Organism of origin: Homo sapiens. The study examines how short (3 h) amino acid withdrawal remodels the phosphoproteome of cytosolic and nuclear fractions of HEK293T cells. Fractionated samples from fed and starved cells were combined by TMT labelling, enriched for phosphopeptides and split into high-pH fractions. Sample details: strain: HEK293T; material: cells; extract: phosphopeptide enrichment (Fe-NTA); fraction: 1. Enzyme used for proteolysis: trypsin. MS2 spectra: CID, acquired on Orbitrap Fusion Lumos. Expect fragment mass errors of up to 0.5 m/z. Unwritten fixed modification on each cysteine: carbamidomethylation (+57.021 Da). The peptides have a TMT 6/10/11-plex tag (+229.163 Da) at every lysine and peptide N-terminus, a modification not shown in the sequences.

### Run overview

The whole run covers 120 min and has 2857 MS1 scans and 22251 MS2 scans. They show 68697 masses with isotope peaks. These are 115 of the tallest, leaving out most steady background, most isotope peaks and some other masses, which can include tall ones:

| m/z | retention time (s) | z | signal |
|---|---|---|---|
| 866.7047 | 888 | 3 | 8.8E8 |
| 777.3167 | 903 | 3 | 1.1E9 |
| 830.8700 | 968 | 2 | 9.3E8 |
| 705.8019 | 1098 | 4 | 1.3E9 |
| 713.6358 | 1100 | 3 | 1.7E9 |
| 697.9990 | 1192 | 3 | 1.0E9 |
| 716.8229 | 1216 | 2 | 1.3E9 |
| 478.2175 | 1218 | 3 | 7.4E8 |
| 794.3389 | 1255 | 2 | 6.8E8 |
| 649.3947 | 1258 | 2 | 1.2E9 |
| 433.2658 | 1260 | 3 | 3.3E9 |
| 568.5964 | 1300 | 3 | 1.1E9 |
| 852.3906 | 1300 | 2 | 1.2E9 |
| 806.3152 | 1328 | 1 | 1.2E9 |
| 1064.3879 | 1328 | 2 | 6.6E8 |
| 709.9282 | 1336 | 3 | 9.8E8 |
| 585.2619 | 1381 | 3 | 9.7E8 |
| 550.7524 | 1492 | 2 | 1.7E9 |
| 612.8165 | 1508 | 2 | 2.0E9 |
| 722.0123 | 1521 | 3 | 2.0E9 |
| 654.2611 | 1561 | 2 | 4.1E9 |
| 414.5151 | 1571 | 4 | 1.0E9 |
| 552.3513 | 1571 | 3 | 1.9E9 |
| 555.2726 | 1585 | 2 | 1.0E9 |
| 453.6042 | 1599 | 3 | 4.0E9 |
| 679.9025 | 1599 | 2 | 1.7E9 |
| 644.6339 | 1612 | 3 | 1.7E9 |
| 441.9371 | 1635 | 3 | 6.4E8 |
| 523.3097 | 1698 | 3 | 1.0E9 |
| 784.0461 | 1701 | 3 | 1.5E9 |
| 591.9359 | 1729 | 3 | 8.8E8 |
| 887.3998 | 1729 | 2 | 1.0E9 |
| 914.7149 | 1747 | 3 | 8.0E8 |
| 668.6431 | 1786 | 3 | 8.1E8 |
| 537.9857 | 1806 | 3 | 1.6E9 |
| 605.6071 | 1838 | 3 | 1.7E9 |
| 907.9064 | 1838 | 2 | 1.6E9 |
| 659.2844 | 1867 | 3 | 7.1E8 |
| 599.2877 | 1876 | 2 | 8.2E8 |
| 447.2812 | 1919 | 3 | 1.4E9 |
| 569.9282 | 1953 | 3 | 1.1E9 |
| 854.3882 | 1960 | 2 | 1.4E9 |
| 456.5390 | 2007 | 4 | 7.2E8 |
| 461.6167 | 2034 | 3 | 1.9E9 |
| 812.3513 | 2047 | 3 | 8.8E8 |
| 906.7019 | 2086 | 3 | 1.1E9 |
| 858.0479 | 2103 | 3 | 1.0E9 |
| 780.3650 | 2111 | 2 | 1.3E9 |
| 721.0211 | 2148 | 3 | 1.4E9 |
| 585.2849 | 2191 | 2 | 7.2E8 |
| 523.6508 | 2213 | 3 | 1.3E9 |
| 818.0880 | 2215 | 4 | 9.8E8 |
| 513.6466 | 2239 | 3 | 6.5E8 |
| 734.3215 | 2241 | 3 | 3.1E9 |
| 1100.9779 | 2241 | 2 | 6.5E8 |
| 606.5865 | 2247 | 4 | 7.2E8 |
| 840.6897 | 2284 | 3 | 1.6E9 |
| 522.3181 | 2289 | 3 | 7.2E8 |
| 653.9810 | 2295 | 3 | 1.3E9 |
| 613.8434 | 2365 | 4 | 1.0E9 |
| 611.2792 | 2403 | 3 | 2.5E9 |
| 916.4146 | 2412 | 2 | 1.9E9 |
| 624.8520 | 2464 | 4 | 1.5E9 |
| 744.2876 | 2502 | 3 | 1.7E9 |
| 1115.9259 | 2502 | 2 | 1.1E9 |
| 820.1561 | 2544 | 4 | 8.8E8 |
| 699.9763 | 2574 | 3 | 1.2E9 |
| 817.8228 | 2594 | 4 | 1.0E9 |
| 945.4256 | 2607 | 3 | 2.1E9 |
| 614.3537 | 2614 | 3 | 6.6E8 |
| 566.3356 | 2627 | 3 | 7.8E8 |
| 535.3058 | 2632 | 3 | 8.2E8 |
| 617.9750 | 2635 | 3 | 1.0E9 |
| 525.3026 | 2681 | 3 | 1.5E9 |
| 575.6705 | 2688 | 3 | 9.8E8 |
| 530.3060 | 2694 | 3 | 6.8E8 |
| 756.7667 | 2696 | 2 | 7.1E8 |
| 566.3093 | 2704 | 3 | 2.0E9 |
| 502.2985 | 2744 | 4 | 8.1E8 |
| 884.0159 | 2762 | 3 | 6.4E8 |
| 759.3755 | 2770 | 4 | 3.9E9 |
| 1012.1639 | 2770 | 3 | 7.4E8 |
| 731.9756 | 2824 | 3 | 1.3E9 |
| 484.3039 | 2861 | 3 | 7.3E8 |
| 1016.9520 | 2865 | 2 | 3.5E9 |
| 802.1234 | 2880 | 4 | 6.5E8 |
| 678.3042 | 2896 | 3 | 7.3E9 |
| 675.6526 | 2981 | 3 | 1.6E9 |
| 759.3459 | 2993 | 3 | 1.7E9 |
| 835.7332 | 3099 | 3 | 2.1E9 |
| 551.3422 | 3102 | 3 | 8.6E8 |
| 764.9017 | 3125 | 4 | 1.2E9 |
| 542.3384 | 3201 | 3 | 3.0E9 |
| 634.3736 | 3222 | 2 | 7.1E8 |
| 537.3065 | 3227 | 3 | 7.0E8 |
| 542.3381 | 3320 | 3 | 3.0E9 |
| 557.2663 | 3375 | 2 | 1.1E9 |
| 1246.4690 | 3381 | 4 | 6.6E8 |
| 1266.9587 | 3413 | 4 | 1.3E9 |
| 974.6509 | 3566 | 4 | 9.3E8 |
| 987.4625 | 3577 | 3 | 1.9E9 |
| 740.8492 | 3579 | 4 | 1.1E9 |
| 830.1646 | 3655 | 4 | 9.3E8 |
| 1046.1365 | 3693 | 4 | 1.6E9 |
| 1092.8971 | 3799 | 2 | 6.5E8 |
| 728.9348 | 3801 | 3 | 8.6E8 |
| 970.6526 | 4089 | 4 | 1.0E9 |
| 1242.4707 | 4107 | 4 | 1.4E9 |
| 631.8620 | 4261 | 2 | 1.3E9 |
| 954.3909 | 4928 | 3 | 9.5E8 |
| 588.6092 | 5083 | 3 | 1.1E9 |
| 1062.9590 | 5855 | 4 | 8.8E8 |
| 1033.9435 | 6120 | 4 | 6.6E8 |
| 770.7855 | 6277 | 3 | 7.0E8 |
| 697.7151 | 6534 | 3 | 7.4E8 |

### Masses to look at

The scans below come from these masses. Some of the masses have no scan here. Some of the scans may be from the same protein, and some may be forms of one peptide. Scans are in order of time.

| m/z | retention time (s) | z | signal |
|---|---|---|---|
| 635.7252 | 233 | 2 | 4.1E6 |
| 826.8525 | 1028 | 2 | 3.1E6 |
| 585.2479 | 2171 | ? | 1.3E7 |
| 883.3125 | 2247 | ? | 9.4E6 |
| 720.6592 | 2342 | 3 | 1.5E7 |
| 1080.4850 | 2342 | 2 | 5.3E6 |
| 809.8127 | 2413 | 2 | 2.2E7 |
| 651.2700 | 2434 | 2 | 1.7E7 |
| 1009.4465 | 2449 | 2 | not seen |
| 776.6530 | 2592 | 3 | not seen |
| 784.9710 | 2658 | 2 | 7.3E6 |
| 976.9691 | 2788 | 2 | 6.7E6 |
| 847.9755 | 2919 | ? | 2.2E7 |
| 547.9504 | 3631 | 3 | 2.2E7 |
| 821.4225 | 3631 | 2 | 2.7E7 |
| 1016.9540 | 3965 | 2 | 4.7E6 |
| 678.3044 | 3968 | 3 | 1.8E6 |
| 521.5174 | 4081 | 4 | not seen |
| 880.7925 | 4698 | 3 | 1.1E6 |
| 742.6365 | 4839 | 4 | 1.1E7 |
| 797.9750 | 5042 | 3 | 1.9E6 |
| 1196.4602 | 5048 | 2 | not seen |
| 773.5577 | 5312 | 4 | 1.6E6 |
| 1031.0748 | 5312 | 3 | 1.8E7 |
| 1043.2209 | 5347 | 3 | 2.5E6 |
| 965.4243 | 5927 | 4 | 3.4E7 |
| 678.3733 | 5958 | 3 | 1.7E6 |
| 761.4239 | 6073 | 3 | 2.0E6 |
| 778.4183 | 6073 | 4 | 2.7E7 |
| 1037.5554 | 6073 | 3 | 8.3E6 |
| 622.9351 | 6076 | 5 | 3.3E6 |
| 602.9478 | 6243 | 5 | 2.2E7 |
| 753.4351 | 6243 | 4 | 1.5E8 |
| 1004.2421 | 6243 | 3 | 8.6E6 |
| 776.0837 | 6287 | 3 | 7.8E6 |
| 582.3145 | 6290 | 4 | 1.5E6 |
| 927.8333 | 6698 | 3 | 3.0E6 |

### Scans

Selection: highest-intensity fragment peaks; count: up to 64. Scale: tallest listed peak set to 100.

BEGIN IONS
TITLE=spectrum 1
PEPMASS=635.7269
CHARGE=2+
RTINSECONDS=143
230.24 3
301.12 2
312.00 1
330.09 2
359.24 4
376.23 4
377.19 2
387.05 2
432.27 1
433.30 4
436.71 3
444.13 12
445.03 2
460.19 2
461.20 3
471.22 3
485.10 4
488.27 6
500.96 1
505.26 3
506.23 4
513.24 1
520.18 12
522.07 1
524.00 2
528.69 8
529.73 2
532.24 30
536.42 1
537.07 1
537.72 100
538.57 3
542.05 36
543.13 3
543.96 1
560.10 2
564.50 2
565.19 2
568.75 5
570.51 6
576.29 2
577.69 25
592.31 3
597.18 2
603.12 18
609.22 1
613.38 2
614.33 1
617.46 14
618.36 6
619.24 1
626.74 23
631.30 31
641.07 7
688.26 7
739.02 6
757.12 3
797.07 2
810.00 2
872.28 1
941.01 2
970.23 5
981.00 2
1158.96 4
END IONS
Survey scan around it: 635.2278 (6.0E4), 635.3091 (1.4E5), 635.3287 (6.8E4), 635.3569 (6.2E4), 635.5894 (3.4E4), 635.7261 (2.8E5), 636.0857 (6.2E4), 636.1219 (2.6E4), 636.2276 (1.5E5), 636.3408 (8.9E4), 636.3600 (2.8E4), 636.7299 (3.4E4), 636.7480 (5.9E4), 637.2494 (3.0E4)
Peak assignments:
m/z 739.02: y6
m/z 810.00: y7
m/z 461.20: b3
m/z 532.24: b4
m/z 631.30: b5
m/z 688.26: b6
m/z 970.23: b8
m/z 485.10: y4-H3PO4
m/z 542.05: y5-H3PO4
m/z 641.07: y6-H3PO4
m/z 444.13: b3-NH3
m/z 872.28: b8-H3PO4
m/z 433.30: a3
m/z 626.74: prec-H2O++
m/z 445.03: b3-NH3 isotope
m/z 543.13: y5-H3PO4 isotope
Best hit: GSSAVGS[+79.9663]DS[+79.9663]D [99%]
From: Integrator complex subunit 3 (INTS3, Q68E01)

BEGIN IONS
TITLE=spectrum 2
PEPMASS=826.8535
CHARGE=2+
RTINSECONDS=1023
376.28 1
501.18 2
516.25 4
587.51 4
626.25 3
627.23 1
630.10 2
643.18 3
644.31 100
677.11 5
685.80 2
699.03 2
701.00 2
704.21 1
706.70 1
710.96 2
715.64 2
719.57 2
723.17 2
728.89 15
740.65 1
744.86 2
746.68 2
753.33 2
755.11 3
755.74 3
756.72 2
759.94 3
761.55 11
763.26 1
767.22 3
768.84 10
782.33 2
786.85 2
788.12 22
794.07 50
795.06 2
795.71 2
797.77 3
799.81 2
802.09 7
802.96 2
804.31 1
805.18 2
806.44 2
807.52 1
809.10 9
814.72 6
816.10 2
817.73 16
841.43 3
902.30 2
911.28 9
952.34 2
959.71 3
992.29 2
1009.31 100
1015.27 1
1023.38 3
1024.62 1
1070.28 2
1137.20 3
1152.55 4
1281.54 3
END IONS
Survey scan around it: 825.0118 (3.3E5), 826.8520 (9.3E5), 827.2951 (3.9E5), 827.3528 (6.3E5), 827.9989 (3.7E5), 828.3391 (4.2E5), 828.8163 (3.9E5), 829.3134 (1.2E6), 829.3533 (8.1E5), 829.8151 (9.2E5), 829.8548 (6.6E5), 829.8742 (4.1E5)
Peak assignments:
m/z 630.10: y5
m/z 1009.31: y9
m/z 516.25: b3
m/z 644.31: b4
m/z 1023.38: b8
m/z 1152.55: b9
m/z 1281.54: b10
m/z 911.28: y9-H3PO4
m/z 626.25: b4-H2O
m/z 817.73: prec-H2O++
Best hit: NATQPPNAEEES[+79.9663]G [99%]
From: Integrator complex subunit 3 (INTS3, Q68E01)

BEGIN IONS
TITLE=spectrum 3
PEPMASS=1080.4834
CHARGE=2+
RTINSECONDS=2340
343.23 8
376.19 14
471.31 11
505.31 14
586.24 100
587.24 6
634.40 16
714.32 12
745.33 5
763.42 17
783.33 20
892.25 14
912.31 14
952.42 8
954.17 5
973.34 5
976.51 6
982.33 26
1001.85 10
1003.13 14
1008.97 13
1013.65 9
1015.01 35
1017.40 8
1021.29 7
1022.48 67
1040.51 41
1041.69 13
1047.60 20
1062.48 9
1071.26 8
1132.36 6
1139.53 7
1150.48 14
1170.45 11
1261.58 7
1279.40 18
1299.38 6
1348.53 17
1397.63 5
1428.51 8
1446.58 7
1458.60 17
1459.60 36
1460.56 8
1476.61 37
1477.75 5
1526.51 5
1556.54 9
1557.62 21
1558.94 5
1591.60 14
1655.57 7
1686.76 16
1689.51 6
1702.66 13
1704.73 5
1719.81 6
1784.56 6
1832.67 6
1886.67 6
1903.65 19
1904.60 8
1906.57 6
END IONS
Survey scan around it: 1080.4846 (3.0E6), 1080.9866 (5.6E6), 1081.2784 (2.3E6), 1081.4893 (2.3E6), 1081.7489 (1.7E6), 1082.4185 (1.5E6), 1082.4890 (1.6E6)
Peak assignments:
m/z 376.19: y1
m/z 505.31: y2
m/z 634.40: y3
m/z 763.42: y4
m/z 892.25: y5
m/z 1021.29: y6
m/z 1150.48: y7
m/z 1279.40: y8
m/z 1446.58: y9
m/z 1689.51: y11
m/z 343.23: b1
m/z 471.31: b2
m/z 586.24: b3
m/z 714.32: b4
m/z 1139.53: b7
m/z 1397.63: b9
m/z 1526.51: b10
m/z 1655.57: b11
m/z 1784.56: b12
m/z 745.33: y4-H2O
m/z 1132.36: y7-H2O
m/z 1261.58: y8-H2O
m/z 1348.53: y9-H3PO4
m/z 1476.61: y10-H3PO4
m/z 1556.54: y10-H2O
m/z 1591.60: y11-H3PO4
m/z 1719.81: y12-H3PO4
m/z 783.33: b5-H3PO4
m/z 912.31: b6-H3PO4
m/z 1170.45: b8-H3PO4
m/z 1299.38: b9-H3PO4
m/z 1557.62: b11-H3PO4
m/z 1686.76: b12-H3PO4
m/z 982.33: a6
m/z 587.24: b3 isotope
m/z 1477.75: y10-H3PO4 isotope
Best hit: IQDQS[+79.9663]EEEEEEEK [99%]
From: ATP-binding cassette sub-family F member 1 (ABCF1, Q8NE71)

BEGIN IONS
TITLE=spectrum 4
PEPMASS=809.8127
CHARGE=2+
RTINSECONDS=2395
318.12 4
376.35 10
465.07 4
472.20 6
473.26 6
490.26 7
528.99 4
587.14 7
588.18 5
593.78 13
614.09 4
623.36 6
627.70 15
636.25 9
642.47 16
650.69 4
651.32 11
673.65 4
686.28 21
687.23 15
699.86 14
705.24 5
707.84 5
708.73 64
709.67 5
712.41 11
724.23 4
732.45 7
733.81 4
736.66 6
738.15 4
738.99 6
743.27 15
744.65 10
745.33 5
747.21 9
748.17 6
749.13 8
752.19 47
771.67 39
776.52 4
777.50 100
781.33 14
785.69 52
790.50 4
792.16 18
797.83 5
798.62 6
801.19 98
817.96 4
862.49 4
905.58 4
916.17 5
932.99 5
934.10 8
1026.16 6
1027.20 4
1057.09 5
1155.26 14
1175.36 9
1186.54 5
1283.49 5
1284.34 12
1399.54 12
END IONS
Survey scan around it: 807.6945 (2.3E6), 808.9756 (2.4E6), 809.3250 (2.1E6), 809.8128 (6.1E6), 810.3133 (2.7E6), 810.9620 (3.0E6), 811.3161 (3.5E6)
Peak assignments:
m/z 465.07: y4
m/z 593.78: y5
m/z 708.73: y6
m/z 932.99: y8
m/z 472.20: b2
m/z 587.14: b3
m/z 686.28: b4
m/z 743.27: b5
m/z 1283.49: b9
m/z 934.10: y9-H3PO4
m/z 709.67: y6 isotope
Best hit: IEDVGS[+79.9663]DEEDDS [99%]
From: Heat shock protein HSP 90-beta (HSP90AB1, P08238) (or a close relative)

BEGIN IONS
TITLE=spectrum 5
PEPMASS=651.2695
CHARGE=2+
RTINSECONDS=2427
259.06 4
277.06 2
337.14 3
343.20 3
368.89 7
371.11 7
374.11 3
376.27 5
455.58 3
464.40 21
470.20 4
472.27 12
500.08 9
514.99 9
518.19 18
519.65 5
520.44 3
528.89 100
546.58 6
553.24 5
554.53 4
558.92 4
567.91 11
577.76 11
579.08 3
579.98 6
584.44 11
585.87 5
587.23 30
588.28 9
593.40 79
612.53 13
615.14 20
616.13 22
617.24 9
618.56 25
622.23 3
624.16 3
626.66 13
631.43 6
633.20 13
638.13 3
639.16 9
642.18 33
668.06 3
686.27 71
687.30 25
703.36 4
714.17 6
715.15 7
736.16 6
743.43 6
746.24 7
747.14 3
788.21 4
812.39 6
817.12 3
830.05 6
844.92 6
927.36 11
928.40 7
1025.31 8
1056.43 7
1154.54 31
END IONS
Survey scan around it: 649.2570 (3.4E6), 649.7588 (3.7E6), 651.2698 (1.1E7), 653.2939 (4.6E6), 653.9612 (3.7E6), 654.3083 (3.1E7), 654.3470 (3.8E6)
Against scan 4, this peptide measures about 317.09 Da lighter. Recurring here: scan 4's b2, b3, b4 and b5. Moved by the same mass: that scan's y5 to 277.06 (y2 here), y8 to 616.13 (y5 here).
Peak assignments:
m/z 277.06: y2
m/z 616.13: y5
m/z 715.15: y6
m/z 343.20: b1
m/z 472.27: b2
m/z 587.23: b3
m/z 686.27: b4
m/z 743.43: b5
m/z 1025.31: b7
m/z 1154.54: b8
m/z 259.06: y2-H2O
m/z 374.11: y3-H2O
m/z 518.19: y5-H3PO4
m/z 812.39: b6-H3PO4
m/z 927.36: b7-H3PO4
m/z 1056.43: b8-H3PO4
m/z 528.89: b8-H3PO4++
m/z 642.18: prec-H2O++
m/z 588.28: b3 isotope
m/z 687.30: b4 isotope
m/z 928.40: b7-H3PO4 isotope
Best hit: IEDVGS[+79.9663]DEE [99%]
From: Heat shock protein HSP 90-beta (HSP90AB1, P08238) (or a close relative)

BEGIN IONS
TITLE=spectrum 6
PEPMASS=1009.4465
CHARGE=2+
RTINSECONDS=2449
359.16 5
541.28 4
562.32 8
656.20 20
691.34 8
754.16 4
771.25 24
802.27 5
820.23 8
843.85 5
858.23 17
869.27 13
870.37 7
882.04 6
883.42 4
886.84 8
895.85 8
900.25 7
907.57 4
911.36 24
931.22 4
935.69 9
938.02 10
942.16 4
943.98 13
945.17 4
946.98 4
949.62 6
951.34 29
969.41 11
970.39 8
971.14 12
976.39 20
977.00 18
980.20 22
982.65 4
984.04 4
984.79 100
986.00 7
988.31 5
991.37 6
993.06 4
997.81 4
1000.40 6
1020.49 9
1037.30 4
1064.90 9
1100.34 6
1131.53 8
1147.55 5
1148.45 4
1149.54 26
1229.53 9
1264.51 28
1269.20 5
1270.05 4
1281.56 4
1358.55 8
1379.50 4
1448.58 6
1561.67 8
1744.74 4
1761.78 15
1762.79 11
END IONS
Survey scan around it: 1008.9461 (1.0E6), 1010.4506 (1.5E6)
Peak assignments:
m/z 562.32: y3
m/z 691.34: y4
m/z 820.23: y5
m/z 949.62: y6
m/z 1020.49: y7
m/z 1149.54: y8
m/z 1264.51: y9
m/z 1379.50: y10
m/z 359.16: b1
m/z 754.16: b4
m/z 869.27: b5
m/z 802.27: y5-H2O
m/z 1131.53: y8-H2O
m/z 1448.58: y11-H3PO4
m/z 1561.67: y12-H3PO4
m/z 541.28: b3-H3PO4
m/z 656.20: b4-H3PO4
m/z 771.25: b5-H3PO4
m/z 900.25: b6-H3PO4
m/z 980.20: b6-H2O
m/z 1100.34: b8-H3PO4
m/z 1229.53: b9-H3PO4
m/z 1358.55: b10-H3PO4
m/z 886.84: b12-H3PO4++
m/z 1000.40: prec-H2O++
m/z 870.37: b5 isotope
Best hit: EIS[+79.9663]DDEAEEEKGE [99%]
From: Heat shock protein HSP 90-beta (HSP90AB1, P08238) (or a close relative)

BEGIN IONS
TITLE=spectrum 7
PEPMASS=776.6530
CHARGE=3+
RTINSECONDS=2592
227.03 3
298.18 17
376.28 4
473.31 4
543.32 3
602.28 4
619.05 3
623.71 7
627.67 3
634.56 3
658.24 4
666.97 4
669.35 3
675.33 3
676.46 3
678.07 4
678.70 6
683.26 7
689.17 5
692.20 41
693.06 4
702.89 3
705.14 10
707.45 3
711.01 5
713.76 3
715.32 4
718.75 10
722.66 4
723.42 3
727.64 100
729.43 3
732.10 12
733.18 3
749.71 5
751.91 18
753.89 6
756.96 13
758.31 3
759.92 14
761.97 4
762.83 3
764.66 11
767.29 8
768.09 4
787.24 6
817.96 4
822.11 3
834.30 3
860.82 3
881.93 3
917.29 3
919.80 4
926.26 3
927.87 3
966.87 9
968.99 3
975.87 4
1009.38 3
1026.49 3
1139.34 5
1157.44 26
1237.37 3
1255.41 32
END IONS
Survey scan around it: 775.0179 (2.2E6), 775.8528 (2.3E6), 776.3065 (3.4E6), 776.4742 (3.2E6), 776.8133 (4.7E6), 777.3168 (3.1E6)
Peak assignments:
m/z 753.89: b12++
m/z 975.87: b16++
m/z 1026.49: b17++
m/z 675.33: y7-H2O
m/z 669.35: b5-H2O
m/z 966.87: b16-H2O++
Best hit: SGPTDDGEEEMEEDTVTNGS [60%]
From: U2 small nuclear ribonucleoprotein A' (SNRPA1, P09661), if the peptide is right

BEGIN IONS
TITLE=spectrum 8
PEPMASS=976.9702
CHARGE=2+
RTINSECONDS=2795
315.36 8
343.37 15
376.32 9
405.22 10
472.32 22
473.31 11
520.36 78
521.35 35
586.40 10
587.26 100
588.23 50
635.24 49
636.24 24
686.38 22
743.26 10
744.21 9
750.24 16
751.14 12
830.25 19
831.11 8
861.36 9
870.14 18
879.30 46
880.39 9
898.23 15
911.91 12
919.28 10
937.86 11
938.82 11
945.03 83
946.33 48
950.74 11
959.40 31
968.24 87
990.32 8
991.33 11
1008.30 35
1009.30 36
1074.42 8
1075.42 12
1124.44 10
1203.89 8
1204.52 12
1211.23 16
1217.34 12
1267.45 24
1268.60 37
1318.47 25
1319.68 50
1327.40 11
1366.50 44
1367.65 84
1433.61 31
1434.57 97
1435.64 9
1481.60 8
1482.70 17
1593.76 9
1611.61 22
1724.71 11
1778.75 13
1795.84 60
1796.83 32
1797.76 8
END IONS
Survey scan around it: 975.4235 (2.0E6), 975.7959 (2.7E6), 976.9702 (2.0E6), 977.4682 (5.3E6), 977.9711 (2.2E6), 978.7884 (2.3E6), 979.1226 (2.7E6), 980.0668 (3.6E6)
Relative to scan 4, the neutral mass is about 334.32 Da heavier. The peaks in common include scan 4's b2, b3, b4 and b5. Moved by the same mass: that scan's y8 to 1267.45 (y10 here).
Peak assignments:
m/z 376.32: y1
m/z 520.36: y3
m/z 635.24: y4
m/z 750.24: y5
m/z 879.30: y6
m/z 1008.30: y7
m/z 1267.45: y10
m/z 1366.50: y11
m/z 1481.60: y12
m/z 472.32: b2
m/z 587.26: b3
m/z 686.38: b4
m/z 743.26: b5
m/z 830.25: b6
m/z 1074.42: b8
m/z 1318.47: b10
m/z 1433.61: b11
m/z 861.36: y6-H2O
m/z 990.32: y7-H2O
m/z 991.33: y7-NH3
m/z 968.24: prec-H2O++
m/z 521.35: y3 isotope
m/z 588.23: b3 isotope
m/z 636.24: y4 isotope
m/z 831.11: b6 isotope
m/z 880.39: y6 isotope
Best hit: IEDVGSDEEDDSGK [99%]
From: Heat shock protein HSP 90-beta (HSP90AB1, P08238) (or a close relative)

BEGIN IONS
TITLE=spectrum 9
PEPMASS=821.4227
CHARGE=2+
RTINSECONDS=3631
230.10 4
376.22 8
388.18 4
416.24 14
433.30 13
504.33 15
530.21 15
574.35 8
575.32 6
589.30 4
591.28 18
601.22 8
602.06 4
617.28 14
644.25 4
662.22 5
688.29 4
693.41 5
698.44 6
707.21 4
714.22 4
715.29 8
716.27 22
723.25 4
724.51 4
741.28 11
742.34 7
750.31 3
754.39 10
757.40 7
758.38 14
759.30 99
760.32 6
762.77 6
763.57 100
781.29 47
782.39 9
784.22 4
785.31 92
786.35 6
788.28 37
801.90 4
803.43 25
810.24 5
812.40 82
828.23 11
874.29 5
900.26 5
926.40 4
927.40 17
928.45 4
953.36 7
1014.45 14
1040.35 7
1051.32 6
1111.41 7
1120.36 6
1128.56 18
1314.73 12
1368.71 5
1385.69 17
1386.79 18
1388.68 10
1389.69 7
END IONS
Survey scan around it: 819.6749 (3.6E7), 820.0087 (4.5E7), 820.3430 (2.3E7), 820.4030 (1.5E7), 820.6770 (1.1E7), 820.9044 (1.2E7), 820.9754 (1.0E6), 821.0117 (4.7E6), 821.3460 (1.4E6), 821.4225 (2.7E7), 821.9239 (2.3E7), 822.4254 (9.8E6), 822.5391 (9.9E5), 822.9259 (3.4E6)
Peak assignments:
m/z 376.22: y1
m/z 433.30: y2
m/z 504.33: y3
m/z 591.28: y4
m/z 662.22: y5
m/z 759.30: y6
m/z 926.40: y7
m/z 416.24: b1
m/z 530.21: b2
m/z 617.28: b3
m/z 716.27: b4
m/z 1051.32: b7
m/z 574.35: y4-NH3
m/z 644.25: y5-H2O
m/z 927.40: y8-H3PO4
m/z 1014.45: y9-H3PO4
m/z 1128.56: y10-H3PO4
m/z 698.44: b4-H2O
m/z 785.31: b5-H3PO4
m/z 953.36: b7-H3PO4
m/z 1040.35: b8-H3PO4
m/z 1120.36: b8-H2O
m/z 1111.41: b9-H3PO4
m/z 388.18: a1
m/z 589.30: a3
m/z 688.29: a4
m/z 812.40: prec-H2O++
m/z 760.32: y6 isotope
m/z 786.35: b5-H3PO4 isotope
m/z 928.45: y8-H3PO4 isotope
Best hit: WNSVS[+79.9663]PASAGK [99%]
From: Protein LYRIC (MTDH, Q86UE4)

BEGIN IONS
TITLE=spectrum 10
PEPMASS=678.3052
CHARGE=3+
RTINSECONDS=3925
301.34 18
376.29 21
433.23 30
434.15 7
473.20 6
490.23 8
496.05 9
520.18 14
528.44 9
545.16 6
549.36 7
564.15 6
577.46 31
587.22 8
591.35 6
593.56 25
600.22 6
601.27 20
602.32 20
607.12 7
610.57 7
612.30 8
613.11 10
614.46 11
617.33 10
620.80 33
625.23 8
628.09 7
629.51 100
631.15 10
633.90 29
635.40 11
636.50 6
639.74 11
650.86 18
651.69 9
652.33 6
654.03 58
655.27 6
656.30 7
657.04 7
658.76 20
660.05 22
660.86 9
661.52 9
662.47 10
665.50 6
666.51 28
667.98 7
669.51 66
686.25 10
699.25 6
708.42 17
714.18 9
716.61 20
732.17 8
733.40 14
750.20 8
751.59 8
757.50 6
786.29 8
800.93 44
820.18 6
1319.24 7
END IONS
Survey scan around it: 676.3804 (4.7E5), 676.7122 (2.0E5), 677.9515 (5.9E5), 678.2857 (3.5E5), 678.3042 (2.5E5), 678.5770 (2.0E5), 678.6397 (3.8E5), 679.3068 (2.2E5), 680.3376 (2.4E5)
Against scan 8, the neutral mass is about 79.97 Da heavier. The peaks in common include that scan's b3, b4, y1, y3, y4 and y5.
Peak assignments:
m/z 376.29: y1
m/z 433.23: y2
m/z 520.18: y3
m/z 635.40: y4
m/z 750.20: y5
m/z 587.22: b3
m/z 686.25: b4
m/z 577.46: b8++
m/z 757.50: b11++
m/z 800.93: b12++
m/z 617.33: y4-H2O
m/z 733.40: y5-NH3
m/z 625.23: y10-H3PO4++
m/z 593.56: b9-H3PO4++
m/z 650.86: b10-H3PO4++
m/z 708.42: b11-H3PO4++
m/z 434.15: y2 isotope
Best hit: IEDVGS[+79.9663]DEEDDSGK [90%]
From: Heat shock protein HSP 90-beta (HSP90AB1, P08238) (or a close relative)

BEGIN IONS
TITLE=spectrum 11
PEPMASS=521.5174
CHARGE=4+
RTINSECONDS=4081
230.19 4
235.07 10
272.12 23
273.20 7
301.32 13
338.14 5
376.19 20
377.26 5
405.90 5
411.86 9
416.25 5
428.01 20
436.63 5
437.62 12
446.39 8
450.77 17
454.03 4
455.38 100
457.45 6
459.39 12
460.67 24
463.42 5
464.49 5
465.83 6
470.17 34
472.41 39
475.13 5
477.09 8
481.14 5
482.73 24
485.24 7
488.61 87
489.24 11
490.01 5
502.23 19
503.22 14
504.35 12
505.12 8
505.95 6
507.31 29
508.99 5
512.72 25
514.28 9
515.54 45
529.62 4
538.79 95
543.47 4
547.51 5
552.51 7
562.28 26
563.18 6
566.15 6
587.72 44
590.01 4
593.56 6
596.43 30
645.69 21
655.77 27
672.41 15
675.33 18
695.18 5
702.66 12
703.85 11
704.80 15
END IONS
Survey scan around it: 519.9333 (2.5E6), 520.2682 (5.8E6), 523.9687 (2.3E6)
Peak assignments:
m/z 376.19: y1
m/z 562.28: y2
m/z 675.33: y3
m/z 455.38: y5++
m/z 587.72: b9++
m/z 704.80: b11++
m/z 470.17: b11+++
m/z 485.24: b3-H2O
m/z 538.79: b9-H3PO4++
m/z 655.77: b11-H3PO4++
m/z 377.26: y1 isotope
m/z 563.18: y2 isotope
Best hit: ESGGS[+79.9663]GFRSPHLWK [55%]; alternatively ESGGSGFRS[+79.9663]PHLWK [30%]; alternatively ES[+79.9663]GGSGFRSPHLWK [10%]
From: Tyrosine-protein kinase ABL1 (ABL1, P00519)

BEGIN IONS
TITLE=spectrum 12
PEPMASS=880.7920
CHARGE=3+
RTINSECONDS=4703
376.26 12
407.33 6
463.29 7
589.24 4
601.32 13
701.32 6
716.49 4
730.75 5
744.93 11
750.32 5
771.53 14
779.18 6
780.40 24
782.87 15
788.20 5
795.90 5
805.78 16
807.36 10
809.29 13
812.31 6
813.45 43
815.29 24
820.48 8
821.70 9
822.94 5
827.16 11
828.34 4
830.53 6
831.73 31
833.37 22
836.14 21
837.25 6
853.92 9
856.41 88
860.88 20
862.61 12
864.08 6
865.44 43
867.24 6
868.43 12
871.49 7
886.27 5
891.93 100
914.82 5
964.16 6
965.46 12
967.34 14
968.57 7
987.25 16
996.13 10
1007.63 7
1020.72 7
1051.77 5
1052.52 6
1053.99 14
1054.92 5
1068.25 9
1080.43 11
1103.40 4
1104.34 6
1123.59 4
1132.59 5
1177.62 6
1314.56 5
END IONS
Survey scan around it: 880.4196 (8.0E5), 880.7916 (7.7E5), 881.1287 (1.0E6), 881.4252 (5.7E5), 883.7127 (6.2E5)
Peak assignments:
m/z 376.26: y1
m/z 716.49: y5
m/z 813.45: y6
m/z 407.33: y6++
m/z 589.24: b3
m/z 967.34: b7
m/z 1177.62: b9
m/z 701.32: b11++
m/z 744.93: b12++
m/z 601.32: y4-H2O
m/z 771.53: b13-H2O++
m/z 865.44: b15-H3PO4++
Best hit: TEEPAPIPISHSATS[+79.9663]PPGSVK [90%]; alternatively TEEPAPIPISHSAT[+79.9663]SPPGSVK [5%]
From: Sal-like protein 1 (SALL1, Q9NSC2)

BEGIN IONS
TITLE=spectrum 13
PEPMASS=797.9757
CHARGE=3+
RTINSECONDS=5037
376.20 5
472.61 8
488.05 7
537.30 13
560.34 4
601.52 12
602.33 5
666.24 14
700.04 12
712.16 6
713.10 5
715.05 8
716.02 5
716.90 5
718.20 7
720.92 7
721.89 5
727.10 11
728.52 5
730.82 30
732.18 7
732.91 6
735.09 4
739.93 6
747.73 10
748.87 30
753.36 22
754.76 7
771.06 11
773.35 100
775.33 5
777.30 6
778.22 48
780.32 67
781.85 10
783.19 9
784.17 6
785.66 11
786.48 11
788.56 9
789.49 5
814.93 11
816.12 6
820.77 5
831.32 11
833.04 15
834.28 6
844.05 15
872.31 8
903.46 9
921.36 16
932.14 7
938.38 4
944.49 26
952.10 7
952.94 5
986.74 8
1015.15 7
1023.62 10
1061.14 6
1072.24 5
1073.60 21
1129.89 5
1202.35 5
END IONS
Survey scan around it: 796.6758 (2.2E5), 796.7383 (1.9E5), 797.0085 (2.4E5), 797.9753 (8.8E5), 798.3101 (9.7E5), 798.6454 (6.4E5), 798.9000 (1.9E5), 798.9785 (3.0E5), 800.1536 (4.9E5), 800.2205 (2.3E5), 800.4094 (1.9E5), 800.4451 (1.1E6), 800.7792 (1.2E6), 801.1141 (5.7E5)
Peak assignments:
m/z 666.24: y6
m/z 833.04: y7
m/z 932.14: y8
m/z 831.32: b5
m/z 944.49: b6
m/z 1073.60: b7
m/z 730.82: b10++
m/z 780.32: b11++
m/z 921.36: b13++
m/z 986.74: b14++
m/z 735.09: y7-H3PO4
m/z 814.93: b12-H3PO4++
m/z 872.31: b13-H3PO4++
m/z 1023.62: b16-H3PO4++
Best hit: EDLEDLEEEEVS[+79.9663]DMGNDD [90%]
From: U3 small nucleolar ribonucleoprotein protein MPP10 (MPHOSPH10, O00566)

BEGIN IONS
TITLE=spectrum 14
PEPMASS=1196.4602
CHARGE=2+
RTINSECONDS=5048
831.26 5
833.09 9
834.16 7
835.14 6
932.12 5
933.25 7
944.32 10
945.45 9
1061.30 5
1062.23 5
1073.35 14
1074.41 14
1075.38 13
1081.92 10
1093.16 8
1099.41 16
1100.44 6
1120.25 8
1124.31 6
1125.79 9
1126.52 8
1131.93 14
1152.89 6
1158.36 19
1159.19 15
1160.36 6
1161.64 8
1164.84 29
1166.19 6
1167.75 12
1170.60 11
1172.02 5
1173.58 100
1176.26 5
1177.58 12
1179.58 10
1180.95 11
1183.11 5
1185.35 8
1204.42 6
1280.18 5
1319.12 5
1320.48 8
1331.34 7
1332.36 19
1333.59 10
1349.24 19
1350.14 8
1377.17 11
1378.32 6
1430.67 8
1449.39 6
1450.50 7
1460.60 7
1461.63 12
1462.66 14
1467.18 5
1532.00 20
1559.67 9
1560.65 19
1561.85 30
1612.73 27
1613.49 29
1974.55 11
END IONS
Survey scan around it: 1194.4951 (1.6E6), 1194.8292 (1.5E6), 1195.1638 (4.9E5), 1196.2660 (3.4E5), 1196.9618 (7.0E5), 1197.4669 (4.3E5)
Peak assignments:
m/z 833.09: y7
m/z 932.12: y8
m/z 1061.30: y9
m/z 831.26: b5
m/z 944.32: b6
m/z 1073.35: b7
m/z 1460.60: b10
m/z 1559.67: b11
Best hit: EDLEDLEEEEVS[+79.9663]DMGNDD [50%]
From: U3 small nucleolar ribonucleoprotein protein MPP10 (MPHOSPH10, O00566), if the peptide is right

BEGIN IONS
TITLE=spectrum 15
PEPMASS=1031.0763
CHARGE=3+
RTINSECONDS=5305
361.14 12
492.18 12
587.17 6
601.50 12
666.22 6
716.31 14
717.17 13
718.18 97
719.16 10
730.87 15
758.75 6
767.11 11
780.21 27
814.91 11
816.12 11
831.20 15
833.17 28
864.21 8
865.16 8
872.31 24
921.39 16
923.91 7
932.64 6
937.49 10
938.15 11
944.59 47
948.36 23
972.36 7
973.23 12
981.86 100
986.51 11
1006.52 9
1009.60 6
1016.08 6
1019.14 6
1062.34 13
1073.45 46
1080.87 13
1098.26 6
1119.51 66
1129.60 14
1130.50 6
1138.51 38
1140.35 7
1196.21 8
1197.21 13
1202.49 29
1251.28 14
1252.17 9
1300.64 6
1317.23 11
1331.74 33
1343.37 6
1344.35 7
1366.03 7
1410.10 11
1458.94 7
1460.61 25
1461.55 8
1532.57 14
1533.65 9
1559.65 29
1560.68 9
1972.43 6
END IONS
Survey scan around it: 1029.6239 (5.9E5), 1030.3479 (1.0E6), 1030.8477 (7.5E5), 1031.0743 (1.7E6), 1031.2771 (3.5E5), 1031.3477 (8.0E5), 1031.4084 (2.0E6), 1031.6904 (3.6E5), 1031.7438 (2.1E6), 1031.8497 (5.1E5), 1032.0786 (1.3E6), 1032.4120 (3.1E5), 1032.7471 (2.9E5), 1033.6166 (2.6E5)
Relative to scan 13, the neutral mass is about 699.30 Da heavier. The peaks in common include scan 13's b5, b6, b7, b10++ and b13++. Shifted by that mass: that scan's y7 to 1532.57 (y13 here).
Peak assignments:
m/z 361.14: y3
m/z 492.18: y4
m/z 718.18: y6
m/z 833.17: y7
m/z 948.36: y8
m/z 1062.34: y9
m/z 1119.51: y10
m/z 1532.57: y13
m/z 587.17: b3
m/z 716.31: b4
m/z 831.20: b5
m/z 944.59: b6
m/z 1073.45: b7
m/z 1202.49: b8
m/z 1331.74: b9
m/z 666.22: b9++
m/z 1460.61: b10
m/z 730.87: b10++
m/z 1559.65: b11
m/z 864.21: b12++
m/z 921.39: b13++
m/z 1366.03: b21++
m/z 1458.94: b23++
m/z 814.91: b12-H3PO4++
m/z 938.15: b14-H3PO4++
m/z 1006.52: b15-H2O++
m/z 1080.87: b17-H3PO4++
m/z 1138.51: b18-H3PO4++
m/z 1251.28: b20-H3PO4++
m/z 1317.23: b21-H3PO4++
m/z 1410.10: b23-H3PO4++
m/z 767.11: y13++ or y14-H3PO4++
m/z 816.12: y14++ or y7-NH3
m/z 872.31: b13-H3PO4++ or y15-NH3++
m/z 719.16: y6 isotope
m/z 1461.55: b10 isotope
m/z 1533.65: y13 isotope
m/z 1560.68: b11 isotope
Best hit: EDLEDLEEEEVS[+79.9663]DMGNDDPEMGER [99%]
From: U3 small nucleolar ribonucleoprotein protein MPP10 (MPHOSPH10, O00566)

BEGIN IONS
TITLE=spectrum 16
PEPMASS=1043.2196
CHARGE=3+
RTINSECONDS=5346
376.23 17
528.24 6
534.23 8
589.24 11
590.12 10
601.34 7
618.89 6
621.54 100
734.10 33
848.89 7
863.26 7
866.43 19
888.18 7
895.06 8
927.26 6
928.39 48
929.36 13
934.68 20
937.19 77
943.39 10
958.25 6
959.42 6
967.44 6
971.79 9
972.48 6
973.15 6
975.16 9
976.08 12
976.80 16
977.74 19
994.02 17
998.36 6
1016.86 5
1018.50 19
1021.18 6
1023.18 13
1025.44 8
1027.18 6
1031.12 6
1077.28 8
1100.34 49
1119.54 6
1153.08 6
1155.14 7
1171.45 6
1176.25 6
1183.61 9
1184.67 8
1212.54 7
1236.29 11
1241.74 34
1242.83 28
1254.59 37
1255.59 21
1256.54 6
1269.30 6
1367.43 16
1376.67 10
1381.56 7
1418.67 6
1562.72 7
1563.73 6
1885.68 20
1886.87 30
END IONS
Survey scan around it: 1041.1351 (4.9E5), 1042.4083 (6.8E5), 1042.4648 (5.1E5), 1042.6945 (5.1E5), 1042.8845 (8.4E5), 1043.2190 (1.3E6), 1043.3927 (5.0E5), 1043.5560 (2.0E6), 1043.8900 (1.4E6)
Peak assignments:
m/z 376.23: y1
m/z 1241.74: y10
m/z 621.54: y10++
m/z 734.10: y13++
m/z 937.19: y17++
m/z 972.48: y18++
m/z 1023.18: y19++
m/z 1100.34: y21++
m/z 928.39: b9
m/z 1025.44: b10
m/z 1183.61: b12
m/z 1254.59: b13
m/z 1885.68: b20
m/z 1155.14: y22-H2O++
m/z 1562.72: b17-H3PO4
m/z 1367.43: b29-H2O++
m/z 934.68: y7 or b20-H2O++
m/z 943.39: b20++ or b21-H3PO4++
m/z 929.36: b9 isotope
m/z 1184.67: b12 isotope
m/z 1242.83: y10 isotope
m/z 1255.59: b13 isotope
m/z 1563.73: b17-H3PO4 isotope
Best hit: GAAAAATGQPGTAPAGT[+79.9663]PGAPPLAGM[+15.9949]AIVK via the M+1 peak [90%]
From: Transcription intermediary factor 1-beta (TRIM28, Q13263)

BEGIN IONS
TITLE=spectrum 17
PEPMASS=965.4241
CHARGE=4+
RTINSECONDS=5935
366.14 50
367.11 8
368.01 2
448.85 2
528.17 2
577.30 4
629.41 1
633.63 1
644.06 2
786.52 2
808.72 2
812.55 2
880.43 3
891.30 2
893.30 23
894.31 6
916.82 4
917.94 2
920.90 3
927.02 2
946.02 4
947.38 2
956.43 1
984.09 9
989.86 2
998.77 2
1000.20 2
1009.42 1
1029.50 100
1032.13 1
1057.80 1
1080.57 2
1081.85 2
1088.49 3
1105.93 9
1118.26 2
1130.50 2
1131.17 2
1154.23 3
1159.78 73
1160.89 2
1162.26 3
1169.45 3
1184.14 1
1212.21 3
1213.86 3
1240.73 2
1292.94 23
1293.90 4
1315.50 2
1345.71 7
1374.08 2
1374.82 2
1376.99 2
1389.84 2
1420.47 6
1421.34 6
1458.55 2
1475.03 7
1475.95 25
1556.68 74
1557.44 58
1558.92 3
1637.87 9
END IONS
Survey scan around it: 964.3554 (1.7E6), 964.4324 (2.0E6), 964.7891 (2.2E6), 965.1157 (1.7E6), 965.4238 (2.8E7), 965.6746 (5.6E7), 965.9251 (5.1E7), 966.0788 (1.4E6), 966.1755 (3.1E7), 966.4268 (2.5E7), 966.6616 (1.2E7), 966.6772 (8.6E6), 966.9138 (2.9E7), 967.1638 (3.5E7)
Peak assignments: -
Best hit: no reliable match

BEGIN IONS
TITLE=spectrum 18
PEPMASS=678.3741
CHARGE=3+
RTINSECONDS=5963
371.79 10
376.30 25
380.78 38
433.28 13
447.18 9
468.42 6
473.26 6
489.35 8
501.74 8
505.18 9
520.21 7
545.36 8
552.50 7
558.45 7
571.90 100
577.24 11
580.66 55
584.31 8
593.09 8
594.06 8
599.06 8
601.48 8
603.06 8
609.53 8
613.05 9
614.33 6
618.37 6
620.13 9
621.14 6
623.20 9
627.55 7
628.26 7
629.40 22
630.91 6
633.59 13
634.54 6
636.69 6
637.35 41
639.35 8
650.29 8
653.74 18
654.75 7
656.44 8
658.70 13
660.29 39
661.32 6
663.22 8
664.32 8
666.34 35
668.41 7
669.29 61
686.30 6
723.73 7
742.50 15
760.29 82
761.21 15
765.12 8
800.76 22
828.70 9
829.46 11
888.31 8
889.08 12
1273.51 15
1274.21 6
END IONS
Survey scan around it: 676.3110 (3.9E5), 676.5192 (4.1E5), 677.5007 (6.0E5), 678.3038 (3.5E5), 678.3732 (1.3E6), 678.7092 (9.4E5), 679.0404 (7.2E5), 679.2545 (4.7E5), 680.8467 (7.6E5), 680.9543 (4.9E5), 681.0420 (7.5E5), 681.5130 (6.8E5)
Peak assignments:
m/z 376.30: y1
m/z 505.18: y2
m/z 663.22: y4
m/z 760.29: y5
m/z 380.78: y5++
m/z 501.74: b7++
m/z 580.66: b9++
m/z 1273.51: b10
m/z 637.35: b10++
m/z 765.12: b13++
m/z 829.46: b14++
m/z 571.90: b9-H2O++
m/z 628.26: b10-H2O++
m/z 636.69: b11-H3PO4++
m/z 761.21: y5 isotope
Best hit: S[+79.9663]APPLNLTGLPGTEK [80%]; alternatively SAPPLNLT[+79.9663]GLPGTEK [20%]
From: Transcriptional adapter 2-alpha (TADA2A, O75478)

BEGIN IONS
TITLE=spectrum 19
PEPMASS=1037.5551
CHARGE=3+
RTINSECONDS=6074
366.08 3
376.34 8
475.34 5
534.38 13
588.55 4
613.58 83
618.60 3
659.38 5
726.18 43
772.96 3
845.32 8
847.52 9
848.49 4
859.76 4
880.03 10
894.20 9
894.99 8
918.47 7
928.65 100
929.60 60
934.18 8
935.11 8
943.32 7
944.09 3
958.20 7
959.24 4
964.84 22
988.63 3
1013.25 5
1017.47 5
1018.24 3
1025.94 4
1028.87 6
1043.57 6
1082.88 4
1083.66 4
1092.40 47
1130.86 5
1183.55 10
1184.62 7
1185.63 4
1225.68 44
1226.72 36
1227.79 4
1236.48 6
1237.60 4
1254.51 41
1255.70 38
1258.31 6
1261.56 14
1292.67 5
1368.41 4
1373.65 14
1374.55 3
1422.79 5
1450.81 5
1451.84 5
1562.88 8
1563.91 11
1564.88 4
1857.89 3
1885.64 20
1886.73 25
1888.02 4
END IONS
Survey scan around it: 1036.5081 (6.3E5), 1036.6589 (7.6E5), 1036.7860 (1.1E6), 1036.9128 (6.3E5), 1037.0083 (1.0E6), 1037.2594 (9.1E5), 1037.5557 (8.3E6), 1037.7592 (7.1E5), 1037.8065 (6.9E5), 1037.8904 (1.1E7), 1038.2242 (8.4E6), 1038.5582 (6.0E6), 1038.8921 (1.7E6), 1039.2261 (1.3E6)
Peak assignments:
m/z 376.34: y1
m/z 475.34: y2
m/z 588.55: y3
m/z 659.38: y4
m/z 847.52: y6
m/z 918.47: y7
m/z 1225.68: y10
m/z 613.58: y10++
m/z 1450.81: y13
m/z 726.18: y13++
m/z 845.32: y15++
m/z 964.84: y18++
m/z 1092.40: y21++
m/z 1183.55: b12
m/z 1254.51: b13
m/z 1422.79: b15
m/z 1885.64: b20
m/z 1261.56: y25-H2O++
m/z 1292.67: y27-H3PO4++
m/z 1562.88: b17-H3PO4
m/z 894.20: b20-H3PO4++
m/z 928.65: b9 or y17++
m/z 848.49: y6 isotope
m/z 1255.70: b13 isotope
m/z 1886.73: b20 isotope
Best hit: GAAAAATGQPGTAPAGT[+79.9663]PGAPPLAGMAIVK [99%]
From: Transcription intermediary factor 1-beta (TRIM28, Q13263)

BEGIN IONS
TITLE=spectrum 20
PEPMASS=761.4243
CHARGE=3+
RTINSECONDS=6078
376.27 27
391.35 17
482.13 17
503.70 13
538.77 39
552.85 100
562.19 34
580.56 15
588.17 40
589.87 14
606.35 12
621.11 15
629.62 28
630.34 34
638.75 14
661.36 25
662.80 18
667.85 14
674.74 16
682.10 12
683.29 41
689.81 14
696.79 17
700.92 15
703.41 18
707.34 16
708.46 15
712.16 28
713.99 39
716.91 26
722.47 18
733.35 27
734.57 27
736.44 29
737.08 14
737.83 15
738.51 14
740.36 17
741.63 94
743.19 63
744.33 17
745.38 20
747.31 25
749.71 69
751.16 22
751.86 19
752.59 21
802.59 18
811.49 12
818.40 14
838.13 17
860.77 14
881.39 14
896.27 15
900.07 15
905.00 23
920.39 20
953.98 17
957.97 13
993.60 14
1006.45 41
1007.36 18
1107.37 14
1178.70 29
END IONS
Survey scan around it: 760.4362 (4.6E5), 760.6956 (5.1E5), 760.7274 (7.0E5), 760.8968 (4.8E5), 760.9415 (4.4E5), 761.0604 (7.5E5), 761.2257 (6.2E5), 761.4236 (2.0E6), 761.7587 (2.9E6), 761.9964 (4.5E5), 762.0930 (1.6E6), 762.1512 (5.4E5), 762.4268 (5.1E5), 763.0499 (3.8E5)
Peak assignments:
m/z 376.27: y1
m/z 562.19: y3
m/z 661.36: y4
m/z 1006.45: y7
m/z 552.85: b7++
m/z 588.17: b8++
m/z 737.83: b11++
m/z 811.49: b12++
m/z 953.98: b15++
m/z 683.29: b4-H3PO4
m/z 905.00: b15-H3PO4++
m/z 503.70: b7-H3PO4++ or y7++
m/z 589.87: y9++ or b9-H3PO4++
m/z 638.75: b9++ or b10-H3PO4++
m/z 1178.70: y9 or b9-H3PO4
m/z 1007.36: y7 isotope
Best hit: DLRS[+79.9663]PLIATPTFVADK [75%]; alternatively DLRSPLIAT[+79.9663]PTFVADK [20%]
From: Nuclear receptor subfamily 2 group C member 2 (NR2C2, P49116)

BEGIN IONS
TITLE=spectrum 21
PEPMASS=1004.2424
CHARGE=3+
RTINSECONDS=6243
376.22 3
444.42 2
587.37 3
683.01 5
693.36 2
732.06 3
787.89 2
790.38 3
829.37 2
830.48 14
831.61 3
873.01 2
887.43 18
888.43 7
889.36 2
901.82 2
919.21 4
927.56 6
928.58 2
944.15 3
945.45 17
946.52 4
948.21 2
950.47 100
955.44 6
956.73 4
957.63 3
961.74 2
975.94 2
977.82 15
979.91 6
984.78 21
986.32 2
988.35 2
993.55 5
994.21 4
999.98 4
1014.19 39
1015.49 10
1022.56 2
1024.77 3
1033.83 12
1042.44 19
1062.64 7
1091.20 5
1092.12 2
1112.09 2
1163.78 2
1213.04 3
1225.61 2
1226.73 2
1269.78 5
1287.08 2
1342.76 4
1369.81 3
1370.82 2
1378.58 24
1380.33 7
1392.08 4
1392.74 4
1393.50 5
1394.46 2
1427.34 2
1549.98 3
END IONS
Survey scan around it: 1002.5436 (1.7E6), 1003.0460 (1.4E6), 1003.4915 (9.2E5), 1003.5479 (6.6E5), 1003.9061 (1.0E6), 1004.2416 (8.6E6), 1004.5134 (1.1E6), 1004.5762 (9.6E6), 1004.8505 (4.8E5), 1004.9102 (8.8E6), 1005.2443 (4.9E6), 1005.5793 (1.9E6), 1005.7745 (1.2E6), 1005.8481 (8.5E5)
Peak assignments:
m/z 376.22: y1
m/z 790.38: y5
m/z 887.43: y6
m/z 444.42: y6++
m/z 1225.61: y10
m/z 950.47: y16++
m/z 1033.83: y17++
m/z 1091.20: y18++
m/z 587.37: b1
m/z 830.48: b3
m/z 945.45: b4
m/z 984.78: y17-H3PO4++
m/z 1042.44: y18-H3PO4++
m/z 1163.78: y20-H3PO4++
m/z 927.56: b4-H2O
m/z 683.01: b8-H3PO4++
m/z 831.61: b3 isotope
m/z 888.43: y6 isotope
m/z 928.58: b4-H2O isotope
m/z 946.52: b4 isotope
Best hit: KQDDS[+79.9663]PPRPIIGPALPPGFIK [99%]
From: GPALPP motifs-containing protein 1 (GPALPP1, Q8IXQ4)

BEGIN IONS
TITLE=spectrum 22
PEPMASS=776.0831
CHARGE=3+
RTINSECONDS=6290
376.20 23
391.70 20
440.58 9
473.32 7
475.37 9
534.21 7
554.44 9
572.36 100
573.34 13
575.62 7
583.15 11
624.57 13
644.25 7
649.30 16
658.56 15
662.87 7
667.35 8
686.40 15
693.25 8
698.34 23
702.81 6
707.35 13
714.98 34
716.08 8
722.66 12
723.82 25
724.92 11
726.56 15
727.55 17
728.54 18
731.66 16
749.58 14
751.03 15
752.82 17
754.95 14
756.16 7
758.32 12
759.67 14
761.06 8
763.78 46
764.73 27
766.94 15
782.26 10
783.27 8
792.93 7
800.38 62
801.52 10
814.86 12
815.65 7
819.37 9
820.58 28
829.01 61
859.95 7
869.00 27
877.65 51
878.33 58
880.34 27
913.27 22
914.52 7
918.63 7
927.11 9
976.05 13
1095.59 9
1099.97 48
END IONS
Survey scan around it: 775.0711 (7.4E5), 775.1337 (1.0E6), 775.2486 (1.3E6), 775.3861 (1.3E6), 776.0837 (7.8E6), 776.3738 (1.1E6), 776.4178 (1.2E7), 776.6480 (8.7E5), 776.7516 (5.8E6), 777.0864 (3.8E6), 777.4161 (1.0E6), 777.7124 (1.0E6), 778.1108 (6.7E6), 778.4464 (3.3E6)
Peak assignments:
m/z 376.20: y1
m/z 475.37: y2
m/z 572.36: y3
m/z 686.40: y4
m/z 800.38: y6
m/z 723.82: y12++
m/z 880.34: b5
m/z 583.15: b8++
m/z 707.35: b10++
m/z 763.78: b11++
m/z 878.33: b14++
m/z 976.05: b16++
m/z 649.30: b3-NH3
m/z 667.35: b4-H3PO4
m/z 391.70: b5-H3PO4++
m/z 534.21: b8-H3PO4++
m/z 658.56: b10-H3PO4++
m/z 698.34: b10-H2O++
m/z 714.98: b11-H3PO4++
m/z 754.95: b11-H2O++
m/z 829.01: b14-H3PO4++
m/z 869.00: b14-H2O++
m/z 927.11: b16-H3PO4++
m/z 573.34: y3 isotope
m/z 801.52: y6 isotope
Best hit: RLS[+79.9663]VDGPMTFLGGNPVK [99%]
From: Sal-like protein 1 (SALL1, Q9NSC2)

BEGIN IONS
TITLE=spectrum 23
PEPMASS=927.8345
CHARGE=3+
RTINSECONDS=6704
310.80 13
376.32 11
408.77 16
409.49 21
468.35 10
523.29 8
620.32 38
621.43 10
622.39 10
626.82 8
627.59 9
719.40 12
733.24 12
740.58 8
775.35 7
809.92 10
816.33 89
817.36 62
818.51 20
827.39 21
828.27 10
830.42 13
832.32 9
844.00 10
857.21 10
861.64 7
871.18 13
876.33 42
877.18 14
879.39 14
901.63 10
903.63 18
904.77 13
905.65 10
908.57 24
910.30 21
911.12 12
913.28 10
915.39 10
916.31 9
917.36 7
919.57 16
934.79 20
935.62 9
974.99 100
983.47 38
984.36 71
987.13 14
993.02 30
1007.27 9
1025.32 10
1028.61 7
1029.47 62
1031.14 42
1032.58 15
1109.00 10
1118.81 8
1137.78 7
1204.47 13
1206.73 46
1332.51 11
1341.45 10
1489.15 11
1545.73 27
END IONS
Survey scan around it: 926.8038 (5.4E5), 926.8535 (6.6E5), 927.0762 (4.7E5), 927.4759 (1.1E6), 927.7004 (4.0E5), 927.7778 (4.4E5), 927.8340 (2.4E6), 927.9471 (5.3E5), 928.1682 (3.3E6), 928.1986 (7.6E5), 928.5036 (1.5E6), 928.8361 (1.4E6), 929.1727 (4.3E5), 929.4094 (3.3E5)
Peak assignments:
m/z 376.32: y1
m/z 523.29: y2
m/z 622.39: y3
m/z 719.40: y4
m/z 816.33: y5
m/z 408.77: y5++
m/z 830.42: y13++
m/z 876.33: b13++
m/z 919.57: b14++
m/z 983.47: b15++
m/z 1137.78: b8-H3PO4
m/z 626.82: b9-H3PO4++
m/z 934.79: b15-H3PO4++
m/z 468.35: a2
Best hit: VS[+79.9663]LERLDLDLTADSQPPVFK [65%]; alternatively VSLERLDLDLT[+79.9663]ADSQPPVFK [30%]
From: Transcription intermediary factor 1-beta (TRIM28, Q13263)

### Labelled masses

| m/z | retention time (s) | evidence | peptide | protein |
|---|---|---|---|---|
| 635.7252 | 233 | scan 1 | GSSAVGS[+79.9663]DS[+79.9663]D | INTS3 |
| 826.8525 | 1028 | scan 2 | NATQPPNAEEES[+79.9663]G | INTS3 |
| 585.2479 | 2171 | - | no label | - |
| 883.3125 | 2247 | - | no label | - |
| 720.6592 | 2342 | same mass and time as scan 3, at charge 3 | IQDQS[+79.9663]EEEEEEEK | ABCF1 |
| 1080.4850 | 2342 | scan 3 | IQDQS[+79.9663]EEEEEEEK | ABCF1 |
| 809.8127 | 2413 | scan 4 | IEDVGS[+79.9663]DEEDDS | HSP90AB1 (or a close relative) |
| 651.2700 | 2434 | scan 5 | IEDVGS[+79.9663]DEE | HSP90AB1 (or a close relative) |
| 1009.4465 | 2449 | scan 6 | EIS[+79.9663]DDEAEEEKGE | HSP90AB1 (or a close relative) |
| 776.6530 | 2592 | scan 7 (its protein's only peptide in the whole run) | SGPTDDGEEEMEEDTVTNGS (uncertain) | SNRPA1, if the peptide is right (rests on one peptide) |
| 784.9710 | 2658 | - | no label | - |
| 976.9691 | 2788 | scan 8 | IEDVGSDEEDDSGK | HSP90AB1 (or a close relative) |
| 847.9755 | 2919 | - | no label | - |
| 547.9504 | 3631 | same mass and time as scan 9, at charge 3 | WNSVS[+79.9663]PASAGK | MTDH |
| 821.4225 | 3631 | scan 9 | WNSVS[+79.9663]PASAGK | MTDH |
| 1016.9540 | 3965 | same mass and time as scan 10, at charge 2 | IEDVGS[+79.9663]DEEDDSGK | HSP90AB1 (or a close relative) |
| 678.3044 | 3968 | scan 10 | IEDVGS[+79.9663]DEEDDSGK | HSP90AB1 (or a close relative) |
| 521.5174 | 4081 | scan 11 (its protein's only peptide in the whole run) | ESGGS[+79.9663]GFRSPHLWK (site uncertain) | ABL1 (rests on one peptide) |
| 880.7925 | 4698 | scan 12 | TEEPAPIPISHSATS[+79.9663]PPGSVK (site uncertain) | SALL1 |
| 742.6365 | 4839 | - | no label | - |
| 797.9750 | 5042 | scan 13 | EDLEDLEEEEVS[+79.9663]DMGNDD | MPHOSPH10 |
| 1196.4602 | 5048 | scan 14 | EDLEDLEEEEVS[+79.9663]DMGNDD (only a guess) | MPHOSPH10, if the peptide is right |
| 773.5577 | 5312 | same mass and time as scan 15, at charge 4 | EDLEDLEEEEVS[+79.9663]DMGNDDPEMGER | MPHOSPH10 |
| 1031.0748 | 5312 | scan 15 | EDLEDLEEEEVS[+79.9663]DMGNDDPEMGER | MPHOSPH10 |
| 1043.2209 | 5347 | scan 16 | GAAAAATGQPGTAPAGT[+79.9663]PGAPPLAGM[+15.9949]AIVK via the M+1 peak | TRIM28 |
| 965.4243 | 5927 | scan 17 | no label | - |
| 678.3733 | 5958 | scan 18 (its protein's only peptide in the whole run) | S[+79.9663]APPLNLTGLPGTEK (site uncertain) | TADA2A (rests on one peptide) |
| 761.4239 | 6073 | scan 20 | DLRS[+79.9663]PLIATPTFVADK (site uncertain) | NR2C2 |
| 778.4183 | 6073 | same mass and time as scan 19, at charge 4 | GAAAAATGQPGTAPAGT[+79.9663]PGAPPLAGMAIVK | TRIM28 |
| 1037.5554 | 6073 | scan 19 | GAAAAATGQPGTAPAGT[+79.9663]PGAPPLAGMAIVK | TRIM28 |
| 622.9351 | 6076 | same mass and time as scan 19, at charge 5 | GAAAAATGQPGTAPAGT[+79.9663]PGAPPLAGMAIVK | TRIM28 |
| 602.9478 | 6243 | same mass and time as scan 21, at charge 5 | KQDDS[+79.9663]PPRPIIGPALPPGFIK | GPALPP1 |
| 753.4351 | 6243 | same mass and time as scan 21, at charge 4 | KQDDS[+79.9663]PPRPIIGPALPPGFIK | GPALPP1 |
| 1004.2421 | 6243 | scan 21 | KQDDS[+79.9663]PPRPIIGPALPPGFIK | GPALPP1 |
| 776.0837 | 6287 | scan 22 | RLS[+79.9663]VDGPMTFLGGNPVK | SALL1 |
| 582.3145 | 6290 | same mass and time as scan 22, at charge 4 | RLS[+79.9663]VDGPMTFLGGNPVK | SALL1 |
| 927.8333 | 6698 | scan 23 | VS[+79.9663]LERLDLDLTADSQPPVFK (site uncertain) | TRIM28 |

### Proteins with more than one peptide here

- Scans 1 and 2: 2 peptides of Integrator complex subunit 3 (INTS3, Q68E01). These scans cover residues 1001-1013 and 1034-1043 of its 1043 residues.
- Scans 4, 5, 6, 8 and 10: 4 peptides of Heat shock protein HSP 90-beta (HSP90AB1, P08238). These scans cover residues 224-236 and 250-263 of its 724 residues. Each could also come from a close relative.
- Scans 12 and 22: 2 peptides of Sal-like protein 1 (SALL1, Q9NSC2). These scans cover residues 572-592 and 1196-1212 of its 1324 residues.
- Scans 13 and 15: 2 peptides of U3 small nucleolar ribonucleoprotein protein MPP10 (MPHOSPH10, O00566). These scans cover residues 128-151 of its 681 residues. Scan 14 may belong here too.
- Scans 16, 19 and 23: 2 peptides of Transcription intermediary factor 1-beta (TRIM28, Q13263). These scans cover residues 488-507 and 525-554 of its 835 residues.